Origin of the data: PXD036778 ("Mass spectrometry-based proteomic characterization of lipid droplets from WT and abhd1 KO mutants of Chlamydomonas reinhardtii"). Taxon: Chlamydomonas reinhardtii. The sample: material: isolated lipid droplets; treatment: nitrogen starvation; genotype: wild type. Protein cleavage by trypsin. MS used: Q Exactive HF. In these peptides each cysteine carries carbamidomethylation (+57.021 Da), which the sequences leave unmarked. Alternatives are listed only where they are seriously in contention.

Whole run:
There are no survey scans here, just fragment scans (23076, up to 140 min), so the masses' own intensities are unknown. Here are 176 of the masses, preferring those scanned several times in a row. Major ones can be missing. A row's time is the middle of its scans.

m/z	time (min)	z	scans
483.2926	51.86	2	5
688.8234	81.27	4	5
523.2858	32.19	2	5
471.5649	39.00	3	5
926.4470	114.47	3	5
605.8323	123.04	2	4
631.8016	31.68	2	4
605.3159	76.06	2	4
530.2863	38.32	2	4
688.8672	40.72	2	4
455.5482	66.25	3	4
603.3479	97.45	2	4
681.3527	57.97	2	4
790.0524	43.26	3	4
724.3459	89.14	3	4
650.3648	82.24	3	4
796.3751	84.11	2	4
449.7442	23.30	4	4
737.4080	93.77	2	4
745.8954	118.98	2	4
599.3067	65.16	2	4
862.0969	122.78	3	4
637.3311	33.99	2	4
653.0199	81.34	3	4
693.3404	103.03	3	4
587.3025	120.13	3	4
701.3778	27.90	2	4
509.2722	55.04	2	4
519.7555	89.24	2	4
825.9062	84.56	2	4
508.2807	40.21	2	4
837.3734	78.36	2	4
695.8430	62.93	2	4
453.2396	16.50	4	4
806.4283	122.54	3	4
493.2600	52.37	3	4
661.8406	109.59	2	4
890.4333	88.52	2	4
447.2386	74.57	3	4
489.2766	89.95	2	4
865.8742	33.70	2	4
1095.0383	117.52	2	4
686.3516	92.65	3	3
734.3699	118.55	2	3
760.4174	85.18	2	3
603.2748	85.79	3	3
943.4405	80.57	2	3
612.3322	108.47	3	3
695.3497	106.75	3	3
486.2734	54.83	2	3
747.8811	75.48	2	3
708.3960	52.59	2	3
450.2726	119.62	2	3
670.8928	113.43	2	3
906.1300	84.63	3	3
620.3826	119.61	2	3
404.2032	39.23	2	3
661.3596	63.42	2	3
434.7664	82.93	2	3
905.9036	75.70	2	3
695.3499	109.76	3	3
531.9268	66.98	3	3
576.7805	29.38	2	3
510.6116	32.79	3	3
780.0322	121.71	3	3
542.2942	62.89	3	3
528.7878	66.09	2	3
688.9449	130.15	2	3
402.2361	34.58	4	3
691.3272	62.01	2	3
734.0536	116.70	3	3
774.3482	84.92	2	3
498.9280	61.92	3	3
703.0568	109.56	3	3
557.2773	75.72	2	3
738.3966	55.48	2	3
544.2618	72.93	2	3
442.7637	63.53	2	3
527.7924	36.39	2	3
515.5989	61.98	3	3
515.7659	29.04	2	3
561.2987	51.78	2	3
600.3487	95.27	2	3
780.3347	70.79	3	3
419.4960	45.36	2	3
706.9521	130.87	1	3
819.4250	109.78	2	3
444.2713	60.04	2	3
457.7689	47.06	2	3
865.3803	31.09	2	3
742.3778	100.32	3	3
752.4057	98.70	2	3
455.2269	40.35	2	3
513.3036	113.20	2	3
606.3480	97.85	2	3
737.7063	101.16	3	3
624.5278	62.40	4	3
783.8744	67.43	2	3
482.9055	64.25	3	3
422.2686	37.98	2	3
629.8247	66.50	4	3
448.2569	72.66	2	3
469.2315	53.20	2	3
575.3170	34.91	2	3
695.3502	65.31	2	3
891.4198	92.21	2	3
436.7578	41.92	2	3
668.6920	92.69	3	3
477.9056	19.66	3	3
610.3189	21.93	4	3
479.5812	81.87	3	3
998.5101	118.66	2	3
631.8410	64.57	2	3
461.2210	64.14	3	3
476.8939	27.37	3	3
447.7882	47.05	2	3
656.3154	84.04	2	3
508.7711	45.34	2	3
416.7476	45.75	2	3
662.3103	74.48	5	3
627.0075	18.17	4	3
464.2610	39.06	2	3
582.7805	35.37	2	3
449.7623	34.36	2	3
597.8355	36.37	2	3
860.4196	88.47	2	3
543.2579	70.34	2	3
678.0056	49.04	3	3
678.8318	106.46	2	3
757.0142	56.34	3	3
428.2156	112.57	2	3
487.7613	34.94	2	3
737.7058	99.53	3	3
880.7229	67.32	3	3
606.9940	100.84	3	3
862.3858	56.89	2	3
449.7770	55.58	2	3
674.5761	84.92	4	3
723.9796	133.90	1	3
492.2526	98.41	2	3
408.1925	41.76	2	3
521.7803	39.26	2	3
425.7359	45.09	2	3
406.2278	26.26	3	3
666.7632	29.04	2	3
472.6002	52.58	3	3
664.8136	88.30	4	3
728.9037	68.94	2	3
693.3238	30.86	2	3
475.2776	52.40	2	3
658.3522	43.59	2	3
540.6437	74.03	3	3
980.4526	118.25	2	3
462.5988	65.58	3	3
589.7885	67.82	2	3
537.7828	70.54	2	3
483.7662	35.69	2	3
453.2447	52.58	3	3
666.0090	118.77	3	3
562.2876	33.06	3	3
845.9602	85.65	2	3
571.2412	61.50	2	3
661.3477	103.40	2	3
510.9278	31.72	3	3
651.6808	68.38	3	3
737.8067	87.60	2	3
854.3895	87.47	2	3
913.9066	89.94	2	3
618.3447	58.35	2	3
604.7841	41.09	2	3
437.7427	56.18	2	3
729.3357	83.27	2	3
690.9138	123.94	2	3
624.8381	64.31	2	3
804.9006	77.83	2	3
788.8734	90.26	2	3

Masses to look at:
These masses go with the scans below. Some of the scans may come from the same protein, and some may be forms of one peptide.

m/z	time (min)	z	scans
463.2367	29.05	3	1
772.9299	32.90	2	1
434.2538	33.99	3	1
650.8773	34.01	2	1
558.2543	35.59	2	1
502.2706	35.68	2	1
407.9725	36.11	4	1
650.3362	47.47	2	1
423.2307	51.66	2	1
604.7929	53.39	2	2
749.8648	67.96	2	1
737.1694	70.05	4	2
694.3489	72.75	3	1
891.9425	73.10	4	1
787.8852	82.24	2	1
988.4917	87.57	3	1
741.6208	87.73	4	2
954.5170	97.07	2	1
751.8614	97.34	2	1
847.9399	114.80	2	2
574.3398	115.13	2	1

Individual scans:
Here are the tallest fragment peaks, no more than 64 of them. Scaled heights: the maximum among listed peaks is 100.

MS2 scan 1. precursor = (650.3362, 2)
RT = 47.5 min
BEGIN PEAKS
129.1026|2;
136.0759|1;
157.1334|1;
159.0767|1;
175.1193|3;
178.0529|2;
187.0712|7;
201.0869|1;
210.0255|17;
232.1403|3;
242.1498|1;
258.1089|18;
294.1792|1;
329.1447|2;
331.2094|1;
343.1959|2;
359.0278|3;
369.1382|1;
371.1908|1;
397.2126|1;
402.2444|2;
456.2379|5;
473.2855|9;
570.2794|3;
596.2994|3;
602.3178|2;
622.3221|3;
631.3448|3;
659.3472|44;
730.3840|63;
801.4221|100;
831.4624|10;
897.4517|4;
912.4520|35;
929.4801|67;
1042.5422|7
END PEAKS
Candidates, best first:
1. GEALQAAGEAAVGR [0.99]
From: MICOS complex subunit MIC60 (CHLRE_08g358950v5, A0A2K3DGB1)
Annotation:
801.4221 y9+
929.4801 y10+
730.3840 y8+
659.3472 y7+
912.4520 y10-NH3+
258.1089 b3+
473.2855 y5+
187.0712 b2+
456.2379 y10-H2O++
175.1193 y1+
232.1403 y2+
329.1447 int(AAGE)
602.3178 y6+
402.2444 y4+
343.1959 a4+
331.2094 y3+
242.1498 int(LQ)
159.0767 a2+
201.0869 int(EA)
371.1908 b4+

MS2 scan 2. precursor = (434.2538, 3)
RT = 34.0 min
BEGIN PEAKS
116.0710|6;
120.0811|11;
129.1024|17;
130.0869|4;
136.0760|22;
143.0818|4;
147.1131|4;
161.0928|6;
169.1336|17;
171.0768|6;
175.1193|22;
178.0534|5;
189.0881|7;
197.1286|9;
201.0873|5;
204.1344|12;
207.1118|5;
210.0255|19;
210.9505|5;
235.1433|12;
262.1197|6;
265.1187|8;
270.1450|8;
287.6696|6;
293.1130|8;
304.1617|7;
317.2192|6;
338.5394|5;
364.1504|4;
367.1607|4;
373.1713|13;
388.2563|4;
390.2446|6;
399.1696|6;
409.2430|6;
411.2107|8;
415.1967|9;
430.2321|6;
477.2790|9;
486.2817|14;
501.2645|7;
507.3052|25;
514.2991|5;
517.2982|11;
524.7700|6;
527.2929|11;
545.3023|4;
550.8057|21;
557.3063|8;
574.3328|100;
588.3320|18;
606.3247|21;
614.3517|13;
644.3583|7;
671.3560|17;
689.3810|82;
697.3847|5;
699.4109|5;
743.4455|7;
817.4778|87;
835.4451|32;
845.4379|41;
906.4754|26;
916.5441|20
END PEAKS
Candidates, best first:
1. STVPVKTAEAIGK [0.99]
From: UDP-glucose 6-dehydrogenase (CHLRE_06g278185v5, A8J914)
Annotation:
817.4778 y8+
689.3810 y7+
507.3052 y10++
916.5441 y9+
588.3320 y6+
129.1024 y1-H2O+
373.1713 int(TAEA)
204.1344 y2+
517.2982 y5+
270.1450 b3-H2O+
189.0881 b2+
171.0768 b2-H2O+
430.2321 int(KTAE)
161.0928 a2+
317.2192 y3+
409.2430 y8++
338.5394 y10+++
147.1131 y1+
388.2563 y4+
130.0869 y1-NH3+
Probable co-eluting peptide: VYEAFNPSSKR (3+), giving y1+ 175.1193, y3+ 390.2446, y4+ 477.2790, y5+ 574.3328, y7+ 835.4451, y8+ 906.4754

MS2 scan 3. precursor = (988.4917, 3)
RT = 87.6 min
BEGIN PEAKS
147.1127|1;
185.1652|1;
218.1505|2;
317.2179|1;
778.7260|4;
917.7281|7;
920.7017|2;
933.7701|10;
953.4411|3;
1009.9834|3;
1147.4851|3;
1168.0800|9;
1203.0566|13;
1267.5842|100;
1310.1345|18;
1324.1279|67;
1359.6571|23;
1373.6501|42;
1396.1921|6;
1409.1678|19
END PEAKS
Candidates, best first:
1. VLSSQN[Deamidated]GREYLLEEEQRGGEEEIVAK [0.35]
2. VLSSQNGREYLLEEEQ[Deamidated]RGGEEEIVAK [0.15]
The site of the modification is ambiguous.
From: H(+)-exporting diphosphatase (CHLRE_09g394436v5, A8J0B0), if the peptide is right
Annotation, taking the likeliest candidate:
1267.5842 b22++
1324.1279 b23++
1373.6501 b24++
1409.1678 b25++
1203.0566 b21++
218.1505 y2+
317.2179 y3+
147.1127 y1+
185.1652 a2+

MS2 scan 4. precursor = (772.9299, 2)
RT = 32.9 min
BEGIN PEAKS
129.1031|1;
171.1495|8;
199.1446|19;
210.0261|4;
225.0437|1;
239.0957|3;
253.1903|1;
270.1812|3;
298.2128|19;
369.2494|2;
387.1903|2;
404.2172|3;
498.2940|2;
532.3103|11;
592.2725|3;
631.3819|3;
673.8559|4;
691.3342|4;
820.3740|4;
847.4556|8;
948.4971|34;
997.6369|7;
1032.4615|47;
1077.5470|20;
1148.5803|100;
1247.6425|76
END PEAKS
Candidates, best first:
1. VVVVAETSEVKQEK [0.99]
From: Uncharacterized protein (CHLRE_07g340200v5, A8ITK6)
Annotation:
1148.5803 y10+
1247.6425 y11+
948.4971 y8+
1077.5470 y9+
199.1446 b2+
298.2128 b3+
532.3103 y4+
847.4556 y7+
171.1495 a2+
673.8559 y12++
631.3819 y5+
270.1812 int(VVA)
404.2172 y3+
387.1903 y3-NH3+
369.2494 int(VVVA)
129.1031 y1-H2O+

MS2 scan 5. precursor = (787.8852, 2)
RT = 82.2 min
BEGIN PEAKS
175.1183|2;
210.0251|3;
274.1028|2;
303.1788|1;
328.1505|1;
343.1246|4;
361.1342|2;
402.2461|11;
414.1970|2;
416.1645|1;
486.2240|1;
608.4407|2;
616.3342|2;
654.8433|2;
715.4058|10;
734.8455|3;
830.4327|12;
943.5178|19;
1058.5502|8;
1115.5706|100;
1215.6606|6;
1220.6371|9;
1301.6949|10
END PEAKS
Candidates, best first:
1. SGESVGDLDVVDGAVR [0.99]
From: Patatin (CHLRE_06g262400v5, A0A2K3DMS3)
Annotation:
1115.5706 y11+
943.5178 y9+
830.4327 y8+
402.2461 y4+
715.4058 y7+
1058.5502 y10+
343.1246 b4-H2O+
616.3342 y6+
274.1028 b3+
175.1183 y1+
361.1342 b4+

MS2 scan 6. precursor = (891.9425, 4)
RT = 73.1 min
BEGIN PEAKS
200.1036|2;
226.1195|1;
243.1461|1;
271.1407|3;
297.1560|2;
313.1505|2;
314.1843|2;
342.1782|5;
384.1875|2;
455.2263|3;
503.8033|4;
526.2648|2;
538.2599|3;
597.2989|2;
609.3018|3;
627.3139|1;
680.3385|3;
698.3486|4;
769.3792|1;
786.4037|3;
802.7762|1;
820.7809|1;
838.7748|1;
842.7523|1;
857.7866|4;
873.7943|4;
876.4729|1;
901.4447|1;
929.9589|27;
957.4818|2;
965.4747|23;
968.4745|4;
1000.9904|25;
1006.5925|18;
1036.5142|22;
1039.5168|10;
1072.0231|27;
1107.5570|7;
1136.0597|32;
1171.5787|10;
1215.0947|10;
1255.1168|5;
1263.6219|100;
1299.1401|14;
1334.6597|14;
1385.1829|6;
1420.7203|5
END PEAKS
Candidates, best first:
1. GAAAAPSAGAATAAPSAGAAAAAGTEGEYTDIPHSQIRR [0.99]
From: Acetyltransferase component of pyruvate dehydrogenase complex (CHLRE_09g386735v5, A0A2K3DCF4)
Annotation:
1263.6219 y25++
1136.0597 y22++
929.9589 y16++
1072.0231 y20++
1000.9904 y18++
965.4747 y17++
1036.5142 y19++
1006.5925 y8+
1334.6597 y27++
1299.1401 y26++
1215.0947 y24++
1039.5168 b14+
1171.5787 y23++
1107.5570 y21++
1385.1829 y28++
1255.1168 y25-NH3++
342.1782 b5+
503.8033 y8++
968.4745 b13+
271.1407 b4+
455.2263 int(PSAGAA)
786.4037 y13++
597.2989 b8+
526.2648 b7+
200.1036 b3+
384.1875 int(PSAGA)
314.1843 a5+
313.1505 int(PSAG)
901.4447 y15++
876.4729 y7-NH3+
842.7523 y25+++
243.1461 a4+

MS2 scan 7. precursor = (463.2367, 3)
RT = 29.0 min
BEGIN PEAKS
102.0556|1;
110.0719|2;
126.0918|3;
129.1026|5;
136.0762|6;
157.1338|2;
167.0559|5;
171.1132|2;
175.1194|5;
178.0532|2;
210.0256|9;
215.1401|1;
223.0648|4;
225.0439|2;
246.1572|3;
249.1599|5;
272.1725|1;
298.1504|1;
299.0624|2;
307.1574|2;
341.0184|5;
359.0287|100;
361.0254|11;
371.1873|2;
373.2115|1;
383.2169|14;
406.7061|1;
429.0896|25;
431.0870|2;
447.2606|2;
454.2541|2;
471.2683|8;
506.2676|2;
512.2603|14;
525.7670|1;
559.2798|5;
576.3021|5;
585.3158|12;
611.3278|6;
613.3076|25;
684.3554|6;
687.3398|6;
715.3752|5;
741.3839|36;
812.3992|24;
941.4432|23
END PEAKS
Candidates, best first:
1. [Acetyl]-KYIEAGATEHAR [0.90]
From: H(+)-exporting diphosphatase (CHLRE_09g394436v5, A8J0B0)
Annotation:
613.3076 y5+
812.3992 y8+
941.4432 y9+
512.2603 y4+
383.2169 y3+
136.0762 immonium Y
687.3398 b6-NH3+
175.1194 y1+
559.2798 b4-NH3+
576.3021 b4+
246.1572 y2+
371.1873 y7++
110.0719 immonium H
447.2606 b3+
307.1574 y5++
171.1132 b1+
406.7061 y8++
102.0556 immonium E
298.1504 y5-H2O++

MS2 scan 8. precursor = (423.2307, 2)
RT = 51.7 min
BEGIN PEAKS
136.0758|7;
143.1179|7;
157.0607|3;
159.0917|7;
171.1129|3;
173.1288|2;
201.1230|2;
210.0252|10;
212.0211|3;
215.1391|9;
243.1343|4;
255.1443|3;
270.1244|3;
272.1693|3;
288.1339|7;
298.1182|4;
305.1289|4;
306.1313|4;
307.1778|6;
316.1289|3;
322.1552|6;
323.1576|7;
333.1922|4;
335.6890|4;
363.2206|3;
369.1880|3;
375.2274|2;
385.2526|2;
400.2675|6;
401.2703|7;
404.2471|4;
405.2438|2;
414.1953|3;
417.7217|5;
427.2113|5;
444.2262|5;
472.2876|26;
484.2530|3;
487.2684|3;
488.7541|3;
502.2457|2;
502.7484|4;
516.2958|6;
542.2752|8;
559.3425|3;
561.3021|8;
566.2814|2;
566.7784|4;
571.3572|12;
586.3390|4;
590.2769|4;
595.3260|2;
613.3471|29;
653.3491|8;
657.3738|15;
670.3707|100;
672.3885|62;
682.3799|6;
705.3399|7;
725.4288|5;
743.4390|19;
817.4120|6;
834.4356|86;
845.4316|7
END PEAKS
Candidates, best first: not identified

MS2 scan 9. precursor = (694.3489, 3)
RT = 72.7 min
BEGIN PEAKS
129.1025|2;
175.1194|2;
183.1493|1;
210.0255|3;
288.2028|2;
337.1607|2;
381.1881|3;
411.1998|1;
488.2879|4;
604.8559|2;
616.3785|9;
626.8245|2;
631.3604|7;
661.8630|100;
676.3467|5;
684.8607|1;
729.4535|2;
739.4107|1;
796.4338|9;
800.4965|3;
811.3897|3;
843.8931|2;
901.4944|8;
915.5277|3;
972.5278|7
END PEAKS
Candidates, best first:
1. GKPIM[Oxidation]TDEDYDALKAELR [0.90]
From: Uncharacterized protein (CHLRE_07g340200v5, A8ITK6)
Annotation:
616.3785 y5+
488.2879 y4+
915.5277 y8+
800.4965 y7+
288.2028 y2+
729.4535 y6+
175.1194 y1+

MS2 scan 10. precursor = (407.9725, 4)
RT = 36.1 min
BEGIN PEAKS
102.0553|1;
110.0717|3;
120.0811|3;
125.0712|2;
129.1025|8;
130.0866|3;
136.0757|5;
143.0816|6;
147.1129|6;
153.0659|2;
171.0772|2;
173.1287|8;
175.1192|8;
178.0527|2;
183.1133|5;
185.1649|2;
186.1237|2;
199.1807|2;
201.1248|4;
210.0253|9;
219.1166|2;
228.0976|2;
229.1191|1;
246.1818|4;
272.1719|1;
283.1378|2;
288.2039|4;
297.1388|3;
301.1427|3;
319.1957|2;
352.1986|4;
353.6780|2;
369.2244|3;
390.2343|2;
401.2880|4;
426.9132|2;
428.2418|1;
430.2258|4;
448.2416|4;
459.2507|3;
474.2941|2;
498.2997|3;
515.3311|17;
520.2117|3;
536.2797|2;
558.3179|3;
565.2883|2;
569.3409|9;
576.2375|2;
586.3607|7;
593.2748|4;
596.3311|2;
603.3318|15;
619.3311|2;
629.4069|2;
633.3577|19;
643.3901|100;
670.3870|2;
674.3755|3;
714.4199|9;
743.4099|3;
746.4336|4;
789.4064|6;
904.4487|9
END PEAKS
Candidates, best first:
1. M[Oxidation]VTGDHLLIGKETAK [0.90]
From: Plasma membrane ATPase (PMA2, Q93Z22)
Annotation:
633.3577 y6+
129.1025 y1-H2O+
147.1129 y1+
183.1133 b2-CH4SO+
201.1248 y2-NH3+
430.2258 y4-H2O+
746.4336 y7+
448.2416 y4+
130.0866 y1-NH3+
558.3179 y5-H2O+
110.0717 immonium H
520.2117 b5+
319.1957 y3+
219.1166 a2+
102.0553 immonium E

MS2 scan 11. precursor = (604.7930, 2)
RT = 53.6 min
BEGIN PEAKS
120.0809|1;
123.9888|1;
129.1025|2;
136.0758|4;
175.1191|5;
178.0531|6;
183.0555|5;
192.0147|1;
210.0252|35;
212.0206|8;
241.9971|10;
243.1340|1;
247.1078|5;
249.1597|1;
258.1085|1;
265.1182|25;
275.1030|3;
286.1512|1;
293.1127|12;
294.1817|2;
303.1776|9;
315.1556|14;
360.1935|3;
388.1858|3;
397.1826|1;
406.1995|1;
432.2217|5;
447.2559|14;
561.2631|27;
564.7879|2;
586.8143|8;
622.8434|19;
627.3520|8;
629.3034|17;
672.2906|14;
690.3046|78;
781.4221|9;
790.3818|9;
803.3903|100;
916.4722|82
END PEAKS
Candidates, best first:
1. EYLLEEEQR [0.99]
From: H(+)-exporting diphosphatase (CHLRE_09g394436v5, A8J0B0)
Annotation:
803.3903 y6+
916.4722 y7+
690.3046 y5+
561.2631 y4+
265.1182 a2+
672.2906 y5-H2O+
293.1127 b2+
303.1776 y2+
432.2217 y3+
175.1191 y1+
136.0758 immonium Y
388.1858 b3-H2O+
275.1030 b2-H2O+
243.1340 int(LE)
258.1085 int(EQ)
406.1995 b3+
286.1512 y2-NH3+

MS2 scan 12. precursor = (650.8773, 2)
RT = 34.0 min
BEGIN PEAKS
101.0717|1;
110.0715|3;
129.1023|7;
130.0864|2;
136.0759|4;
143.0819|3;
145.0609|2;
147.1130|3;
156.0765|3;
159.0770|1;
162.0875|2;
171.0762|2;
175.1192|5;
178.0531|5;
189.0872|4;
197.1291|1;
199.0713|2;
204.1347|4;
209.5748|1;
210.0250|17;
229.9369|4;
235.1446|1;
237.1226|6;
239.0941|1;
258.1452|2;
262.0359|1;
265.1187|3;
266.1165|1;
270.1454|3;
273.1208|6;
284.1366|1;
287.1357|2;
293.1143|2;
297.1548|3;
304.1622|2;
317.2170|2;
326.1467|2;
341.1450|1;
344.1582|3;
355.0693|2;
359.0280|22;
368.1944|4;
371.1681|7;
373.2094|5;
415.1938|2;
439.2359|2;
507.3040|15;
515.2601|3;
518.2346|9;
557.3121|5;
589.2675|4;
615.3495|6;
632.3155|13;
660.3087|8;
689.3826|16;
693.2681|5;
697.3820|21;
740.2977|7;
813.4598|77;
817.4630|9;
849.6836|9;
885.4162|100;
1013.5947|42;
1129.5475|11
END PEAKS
Same neutral mass as scan 2, at another charge and at about the same time. Recurring here: scan 2's b2+, y1+, y2+, y3+, y7+ and y10++.
Candidates, best first:
1. STVPVKTAEAIGK [0.99]
From: UDP-glucose 6-dehydrogenase (CHLRE_06g278185v5, A8J914)
Annotation:
1013.5947 y10+
689.3826 y7+
507.3040 y10++
129.1023 y1-H2O+
204.1347 y2+
189.0872 b2+
270.1454 b3-H2O+
147.1130 y1+
171.0762 b2-H2O+
317.2170 y3+
130.0864 y1-NH3+
Probable co-eluting peptide: AASGQPGAAAFSGAH (2+), giving b2+ 143.0819, y1+ 156.0765, y3+ 284.1366, b4+ 287.1357, y4+ 371.1681, b5+ 415.1938, y5+ 518.2346, y7+ 660.3087, y10+ 885.4162

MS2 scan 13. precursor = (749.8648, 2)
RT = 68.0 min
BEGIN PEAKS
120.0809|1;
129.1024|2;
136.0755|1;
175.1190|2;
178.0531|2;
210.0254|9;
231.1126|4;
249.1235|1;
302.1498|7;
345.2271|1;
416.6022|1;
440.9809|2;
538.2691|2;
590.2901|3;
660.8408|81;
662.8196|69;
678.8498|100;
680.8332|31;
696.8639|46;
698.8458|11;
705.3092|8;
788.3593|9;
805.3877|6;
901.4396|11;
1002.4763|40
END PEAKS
Candidates, best first:
1. FTAITLM[Oxidation]DQETGR [0.90]
From: Plasma membrane ATPase (PMA2, Q93Z22)
Annotation:
901.4396 y8-CH4SO+
705.3092 y6+
302.1498 b3-H2O+
231.1126 b2-H2O+
590.2901 y5+
175.1190 y1+
249.1235 b2+
120.0809 immonium F

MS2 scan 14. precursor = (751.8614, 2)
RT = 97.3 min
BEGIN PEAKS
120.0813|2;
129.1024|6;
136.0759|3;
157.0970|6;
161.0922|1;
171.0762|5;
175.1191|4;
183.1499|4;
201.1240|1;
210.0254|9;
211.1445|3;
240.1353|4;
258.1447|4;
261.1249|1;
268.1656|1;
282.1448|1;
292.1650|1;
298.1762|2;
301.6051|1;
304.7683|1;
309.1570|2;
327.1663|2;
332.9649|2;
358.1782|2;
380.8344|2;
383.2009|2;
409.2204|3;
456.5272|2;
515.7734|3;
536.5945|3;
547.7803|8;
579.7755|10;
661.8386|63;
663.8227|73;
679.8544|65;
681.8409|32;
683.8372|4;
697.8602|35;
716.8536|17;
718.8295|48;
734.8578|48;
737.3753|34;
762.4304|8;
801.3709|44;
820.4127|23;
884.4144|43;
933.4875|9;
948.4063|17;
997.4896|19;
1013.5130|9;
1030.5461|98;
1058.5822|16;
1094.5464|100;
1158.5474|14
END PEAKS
Candidates, best first:
1. GVTSPLM[Oxidation]GQM[Oxidation]FFR [0.80]
From: Mitochondrial carrier protein (CHLRE_06g295400v5, A0A2K3DQJ3), if the peptide is right
Annotation:
1094.5464 y9-CH4SO+
801.3709 y6+
737.3753 y6-CH4SO+
997.4896 y8-CH4SO+
948.4063 y7+
1158.5474 y9+
579.7755 y9++
129.1024 a2+
157.0970 b2+
240.1353 b3-H2O+
258.1447 b3+
175.1191 y1+
327.1663 b4-H2O+
120.0813 immonium F

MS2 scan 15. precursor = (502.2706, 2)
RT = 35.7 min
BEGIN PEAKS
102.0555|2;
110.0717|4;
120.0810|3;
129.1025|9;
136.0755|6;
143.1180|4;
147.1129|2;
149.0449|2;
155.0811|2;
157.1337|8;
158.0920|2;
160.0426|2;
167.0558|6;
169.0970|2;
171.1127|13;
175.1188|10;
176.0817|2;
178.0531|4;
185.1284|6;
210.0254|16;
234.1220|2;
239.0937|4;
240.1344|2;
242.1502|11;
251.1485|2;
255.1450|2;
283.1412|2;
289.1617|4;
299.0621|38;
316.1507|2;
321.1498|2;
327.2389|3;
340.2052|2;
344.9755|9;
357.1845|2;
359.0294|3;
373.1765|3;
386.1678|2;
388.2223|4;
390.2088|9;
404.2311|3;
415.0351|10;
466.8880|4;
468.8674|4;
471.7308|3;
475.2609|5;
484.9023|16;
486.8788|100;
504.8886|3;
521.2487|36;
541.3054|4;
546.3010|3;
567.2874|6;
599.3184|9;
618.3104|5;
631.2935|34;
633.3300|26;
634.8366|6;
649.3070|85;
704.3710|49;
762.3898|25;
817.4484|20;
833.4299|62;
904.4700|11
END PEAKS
Candidates, best first:
1. VAAIQMTGGR [0.99]
From: H(+)-exporting diphosphatase (CHLRE_09g394436v5, A8J0B0)
Annotation:
649.3070 y6+
833.4299 y8+
521.2487 y5+
631.2935 y6-H2O+
762.3898 y7+
171.1127 b2+
242.1502 b3+
904.4700 y9+
175.1188 y1+
390.2088 y4+
143.1180 a2+
289.1617 y3+
158.0920 y1-NH3+
316.1507 y6-H2O++
Probable co-eluting peptide: ALLASAATQR (2+), giving b2+ 185.1284, y4+ 475.2609, y5+ 546.3010, y6+ 633.3300, y7+ 704.3710, y8+ 817.4484

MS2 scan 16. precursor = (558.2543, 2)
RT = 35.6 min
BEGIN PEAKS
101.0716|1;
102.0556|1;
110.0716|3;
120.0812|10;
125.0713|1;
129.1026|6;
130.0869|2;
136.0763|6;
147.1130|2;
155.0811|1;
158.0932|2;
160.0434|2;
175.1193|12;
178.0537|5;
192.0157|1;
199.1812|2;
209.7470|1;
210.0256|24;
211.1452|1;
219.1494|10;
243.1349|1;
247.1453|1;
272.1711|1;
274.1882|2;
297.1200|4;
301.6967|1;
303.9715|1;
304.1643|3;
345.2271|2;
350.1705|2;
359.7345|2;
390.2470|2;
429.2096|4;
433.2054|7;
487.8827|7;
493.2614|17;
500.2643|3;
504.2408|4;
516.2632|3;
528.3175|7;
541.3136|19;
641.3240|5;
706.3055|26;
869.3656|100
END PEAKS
Candidates, best first:
1. FVYGTDEER [0.99]
From: Protein ENHANCED DISEASE RESISTANCE 2 C-terminal domain-containing protein (CHLRE_17g745697v5, A0A2K3CS36)
Annotation:
869.3656 y7+
706.3055 y6+
175.1193 y1+
120.0812 immonium F
219.1494 a2+
433.2054 y3+
136.0763 immonium Y
304.1643 y2+
158.0932 y1-NH3+
247.1453 b2+
102.0556 immonium E

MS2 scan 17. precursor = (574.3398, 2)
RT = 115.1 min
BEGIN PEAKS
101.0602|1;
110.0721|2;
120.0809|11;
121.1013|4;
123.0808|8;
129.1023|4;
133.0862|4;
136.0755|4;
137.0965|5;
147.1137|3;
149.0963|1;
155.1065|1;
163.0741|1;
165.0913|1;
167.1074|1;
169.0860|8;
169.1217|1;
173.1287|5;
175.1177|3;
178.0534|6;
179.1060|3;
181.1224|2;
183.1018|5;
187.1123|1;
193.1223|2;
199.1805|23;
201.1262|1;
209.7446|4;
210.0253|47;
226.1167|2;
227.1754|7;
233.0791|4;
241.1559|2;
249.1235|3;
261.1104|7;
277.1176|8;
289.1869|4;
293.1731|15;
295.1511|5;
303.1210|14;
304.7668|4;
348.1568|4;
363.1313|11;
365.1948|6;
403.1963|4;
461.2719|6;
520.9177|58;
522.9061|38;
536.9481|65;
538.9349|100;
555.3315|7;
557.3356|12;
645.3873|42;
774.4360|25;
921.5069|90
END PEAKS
Candidates, best first:
1. LLFEALTAAAK [0.99]
From: MICOS complex subunit MIC60 (CHLRE_08g358950v5, A0A2K3DGB1)
Annotation:
921.5069 y9+
645.3873 y7+
774.4360 y8+
199.1805 a2+
120.0809 immonium F
227.1754 b2+
461.2719 y5+
348.1568 int(FEA)
129.1023 y1-H2O+
289.1869 y3+
147.1137 y1+
201.1262 y2-NH3+

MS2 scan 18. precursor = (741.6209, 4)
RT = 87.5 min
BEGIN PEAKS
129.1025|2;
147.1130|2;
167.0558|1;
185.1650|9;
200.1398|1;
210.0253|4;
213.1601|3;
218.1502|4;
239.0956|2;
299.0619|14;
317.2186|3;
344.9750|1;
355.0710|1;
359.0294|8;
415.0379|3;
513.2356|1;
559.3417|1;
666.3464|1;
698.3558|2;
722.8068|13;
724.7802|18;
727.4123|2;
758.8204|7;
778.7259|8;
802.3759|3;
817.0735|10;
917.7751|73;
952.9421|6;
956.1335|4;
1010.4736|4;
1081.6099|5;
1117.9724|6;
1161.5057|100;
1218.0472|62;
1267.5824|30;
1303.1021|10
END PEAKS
Candidates, best first:
1. VLSSQN[Deamidated]GREYLLEEEQRGGEEEIVAK [0.55]
2. VLSSQNGREYLLEEEQ[Deamidated]RGGEEEIVAK [0.25]
The site of the modification is ambiguous.
From: H(+)-exporting diphosphatase (CHLRE_09g394436v5, A8J0B0), if the peptide is right
Annotation, taking the likeliest candidate:
917.7751 y24+++
1267.5824 b22++
817.0735 y21+++
185.1650 a2+
778.7259 y20+++
218.1502 y2+
213.1601 b2+
802.3759 b21+++
317.2186 y3+
129.1025 y1-H2O+
147.1130 y1+
559.3417 y5+
200.1398 y2-H2O+

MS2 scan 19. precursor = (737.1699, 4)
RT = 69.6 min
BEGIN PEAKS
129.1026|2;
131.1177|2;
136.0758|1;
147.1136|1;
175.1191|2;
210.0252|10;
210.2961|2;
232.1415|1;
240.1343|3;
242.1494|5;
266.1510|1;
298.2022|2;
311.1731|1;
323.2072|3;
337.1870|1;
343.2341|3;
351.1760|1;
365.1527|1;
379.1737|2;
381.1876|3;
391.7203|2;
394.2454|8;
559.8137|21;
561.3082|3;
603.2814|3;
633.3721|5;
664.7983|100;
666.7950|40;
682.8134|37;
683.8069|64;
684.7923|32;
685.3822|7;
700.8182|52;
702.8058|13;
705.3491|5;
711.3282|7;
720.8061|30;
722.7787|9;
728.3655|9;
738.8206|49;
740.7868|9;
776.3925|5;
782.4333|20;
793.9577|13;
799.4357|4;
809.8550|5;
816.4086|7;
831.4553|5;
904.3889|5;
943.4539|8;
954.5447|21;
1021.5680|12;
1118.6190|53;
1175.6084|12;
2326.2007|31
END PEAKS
Candidates, best first:
1. IQPPAKPPTPPAPPKPAAAPPAAPAAEAPVK [0.60]
From: MICOS complex subunit MIC60 (CHLRE_08g358950v5, A0A2K3DGB1), if the peptide is right
Annotation:
1118.6190 y12+
559.8137 y12++
954.5447 b20-NH3++
782.4333 y8+
1021.5680 y11+
685.3822 y7+
242.1494 b2+
343.2341 y3+
129.1026 y1-H2O+
391.7203 y8++
147.1136 y1+

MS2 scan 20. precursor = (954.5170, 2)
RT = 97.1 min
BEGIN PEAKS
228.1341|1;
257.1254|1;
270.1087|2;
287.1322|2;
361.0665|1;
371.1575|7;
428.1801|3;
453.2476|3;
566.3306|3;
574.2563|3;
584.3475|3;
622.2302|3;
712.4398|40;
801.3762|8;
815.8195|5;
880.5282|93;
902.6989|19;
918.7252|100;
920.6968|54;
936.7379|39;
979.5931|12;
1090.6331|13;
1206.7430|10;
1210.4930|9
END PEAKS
Candidates, best first:
1. [Acetyl]-SASTGQQVQVPAPNAGLLK [0.90]
From: Mitochondrial carrier protein (CHLRE_06g295400v5, A0A2K3DQJ3)
Annotation:
880.5282 y9+
712.4398 y7+
1090.6331 y11-NH3+
979.5931 y10+
1206.7430 y12+
801.3762 b8+
371.1575 b4-H2O+
428.1801 b5-H2O+
453.2476 int(PNAGL)
566.3306 int(PNAGLL)
574.2563 b6+
270.1087 b3-H2O+
257.1254 int(QQ)
228.1341 int(QV)

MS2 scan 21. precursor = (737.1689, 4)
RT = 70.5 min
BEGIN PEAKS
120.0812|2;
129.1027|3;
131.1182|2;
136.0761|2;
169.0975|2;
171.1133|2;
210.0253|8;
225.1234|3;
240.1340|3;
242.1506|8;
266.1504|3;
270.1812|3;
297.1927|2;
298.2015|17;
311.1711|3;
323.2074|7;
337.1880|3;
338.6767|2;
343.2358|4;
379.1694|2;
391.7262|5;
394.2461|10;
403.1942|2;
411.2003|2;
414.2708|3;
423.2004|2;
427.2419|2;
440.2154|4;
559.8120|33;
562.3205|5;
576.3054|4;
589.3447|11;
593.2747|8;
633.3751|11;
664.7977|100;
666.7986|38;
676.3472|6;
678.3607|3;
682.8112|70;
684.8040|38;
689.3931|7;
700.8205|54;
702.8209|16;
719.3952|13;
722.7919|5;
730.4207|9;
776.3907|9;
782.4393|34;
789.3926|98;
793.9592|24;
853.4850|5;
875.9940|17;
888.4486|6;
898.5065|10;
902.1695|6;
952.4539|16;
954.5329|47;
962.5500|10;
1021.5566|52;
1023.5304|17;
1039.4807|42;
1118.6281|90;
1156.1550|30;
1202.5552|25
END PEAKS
Candidates, best first:
1. IQPPAKPPTPPAPPKPAAAPPAAPAAEAPVK [0.90]
From: MICOS complex subunit MIC60 (CHLRE_08g358950v5, A0A2K3DGB1)
Annotation:
1118.6281 y12+
1021.5566 y11+
954.5329 b20-NH3++
782.4393 y8+
559.8120 y12++
1156.1550 y25++
875.9940 y19++
589.3447 b12-H2O++
394.2461 int(PPAK)
242.1506 b2+
323.2074 int(KPP)
902.1695 y29+++
391.7262 y8++
853.4850 y9+
343.2358 y3+
440.2154 int(PAAEA)
266.1504 int(PPA)
337.1880 int(AAPP)
414.2708 y4+
225.1234 b2-NH3+
240.1340 int(PAA)
129.1027 y1-H2O+
311.1711 int(PAAA)
427.2419 y9++
297.1927 int(PAK)

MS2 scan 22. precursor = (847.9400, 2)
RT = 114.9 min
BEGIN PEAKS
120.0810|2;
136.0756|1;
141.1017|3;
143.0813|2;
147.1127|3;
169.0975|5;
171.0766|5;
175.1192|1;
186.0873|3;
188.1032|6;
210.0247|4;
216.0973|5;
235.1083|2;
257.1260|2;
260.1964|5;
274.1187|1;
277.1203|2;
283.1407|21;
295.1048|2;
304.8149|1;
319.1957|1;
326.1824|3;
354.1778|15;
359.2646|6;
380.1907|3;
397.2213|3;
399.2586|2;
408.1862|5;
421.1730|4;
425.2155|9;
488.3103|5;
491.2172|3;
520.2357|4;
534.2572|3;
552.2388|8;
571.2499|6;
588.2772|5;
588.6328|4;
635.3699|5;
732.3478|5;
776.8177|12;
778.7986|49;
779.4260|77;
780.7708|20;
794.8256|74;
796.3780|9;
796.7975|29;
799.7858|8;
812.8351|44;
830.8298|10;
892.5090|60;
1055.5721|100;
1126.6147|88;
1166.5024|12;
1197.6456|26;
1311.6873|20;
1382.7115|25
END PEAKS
Candidates, best first:
1. NTPANAAYLGSFEVLK [0.99]
From: Mitochondrial carrier protein (CHLRE_06g295400v5, A0A2K3DQJ3)
Annotation:
1055.5721 y9+
1126.6147 y10+
779.4260 y7+
892.5090 y8+
1197.6456 y11+
1382.7115 y13+
283.1407 int(PAN)
1311.6873 y12+
354.1778 int(PANA)
425.2155 int(PANAA)
552.2388 b6-NH3+
359.2646 y3+
188.1032 a2+
588.2772 int(PANAAY)
260.1964 y2+
488.3103 y4+
169.0975 int(PA)
635.3699 y5+
216.0973 b2+
421.1730 int(GSFE)
186.0873 int(AN)
141.1017 int(PA-CO)
147.1127 y1+
143.0813 int(AA)
235.1083 int(AY)
120.0810 immonium F
136.0756 immonium Y

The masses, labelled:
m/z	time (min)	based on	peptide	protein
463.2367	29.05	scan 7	[Acetyl]-KYIEAGATEHAR	H(+)-exporting diphosphatase (A8J0B0)
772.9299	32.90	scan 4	VVVVAETSEVKQEK	Uncharacterized protein (A8ITK6)
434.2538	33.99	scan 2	STVPVKTAEAIGK	UDP-glucose 6-dehydrogenase (A8J914)
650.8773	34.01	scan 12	STVPVKTAEAIGK	UDP-glucose 6-dehydrogenase (A8J914)
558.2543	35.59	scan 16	FVYGTDEER	Protein ENHANCED DISEASE RESISTANCE 2 C-terminal domain-containing protein (A0A2K3CS36)
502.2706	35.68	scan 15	VAAIQMTGGR	H(+)-exporting diphosphatase (A8J0B0)
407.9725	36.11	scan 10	M[Oxidation]VTGDHLLIGKETAK	PMA2
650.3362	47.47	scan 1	GEALQAAGEAAVGR	MICOS complex subunit MIC60 (A0A2K3DGB1)
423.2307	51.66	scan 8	not assigned	-
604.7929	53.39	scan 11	EYLLEEEQR	H(+)-exporting diphosphatase (A8J0B0)
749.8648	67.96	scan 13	FTAITLM[Oxidation]DQETGR	PMA2
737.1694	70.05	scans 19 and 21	IQPPAKPPTPPAPPKPAAAPPAAPAAEAPVK	MICOS complex subunit MIC60 (A0A2K3DGB1)
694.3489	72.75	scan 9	GKPIM[Oxidation]TDEDYDALKAELR	Uncharacterized protein (A8ITK6)
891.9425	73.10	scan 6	GAAAAPSAGAATAAPSAGAAAAAGTEGEYTDIPHSQIRR	Acetyltransferase component of pyruvate dehydrogenase complex (A0A2K3DCF4)
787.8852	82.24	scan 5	SGESVGDLDVVDGAVR	Patatin (A0A2K3DMS3)
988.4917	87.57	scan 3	VLSSQN[Deamidated]GREYLLEEEQRGGEEEIVAK (only a guess)	H(+)-exporting diphosphatase (A8J0B0), if the peptide is right
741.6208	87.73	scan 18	VLSSQN[Deamidated]GREYLLEEEQRGGEEEIVAK (uncertain)	H(+)-exporting diphosphatase (A8J0B0), if the peptide is right
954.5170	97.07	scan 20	[Acetyl]-SASTGQQVQVPAPNAGLLK	Mitochondrial carrier protein (A0A2K3DQJ3)
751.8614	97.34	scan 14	GVTSPLM[Oxidation]GQM[Oxidation]FFR (uncertain)	Mitochondrial carrier protein (A0A2K3DQJ3), if the peptide is right
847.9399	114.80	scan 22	NTPANAAYLGSFEVLK	Mitochondrial carrier protein (A0A2K3DQJ3)
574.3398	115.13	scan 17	LLFEALTAAAK	MICOS complex subunit MIC60 (A0A2K3DGB1)

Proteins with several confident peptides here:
- Scans 1, 17 and 21: 3 peptides of MICOS complex subunit MIC60 (CHLRE_08g358950v5, A0A2K3DGB1). These scans cover residues 250-280, 495-505 and 525-538 of its 791 residues. Scan 19 may belong here too.
- Scans 4 and 9: 2 peptides of Uncharacterized protein (CHLRE_07g340200v5, A8ITK6). These scans cover residues 137-154 and 299-312 of its 333 residues.
- Scans 7, 11 and 15: 3 peptides of H(+)-exporting diphosphatase (CHLRE_09g394436v5, A8J0B0). These scans cover residues 30-39, 48-56 and 686-697 of its 763 residues. Scans 3 and 18 may belong here too.
- Scans 10 and 13: 2 peptides of Plasma membrane ATPase (PMA2, Q93Z22). These scans cover residues 424-436 and 525-539 of its 1081 residues.
- Scans 20 and 22: 2 peptides of Mitochondrial carrier protein (CHLRE_06g295400v5, A0A2K3DQJ3). These scans cover residues 2-20 and 195-210 of its 318 residues. Scan 14 may belong here too.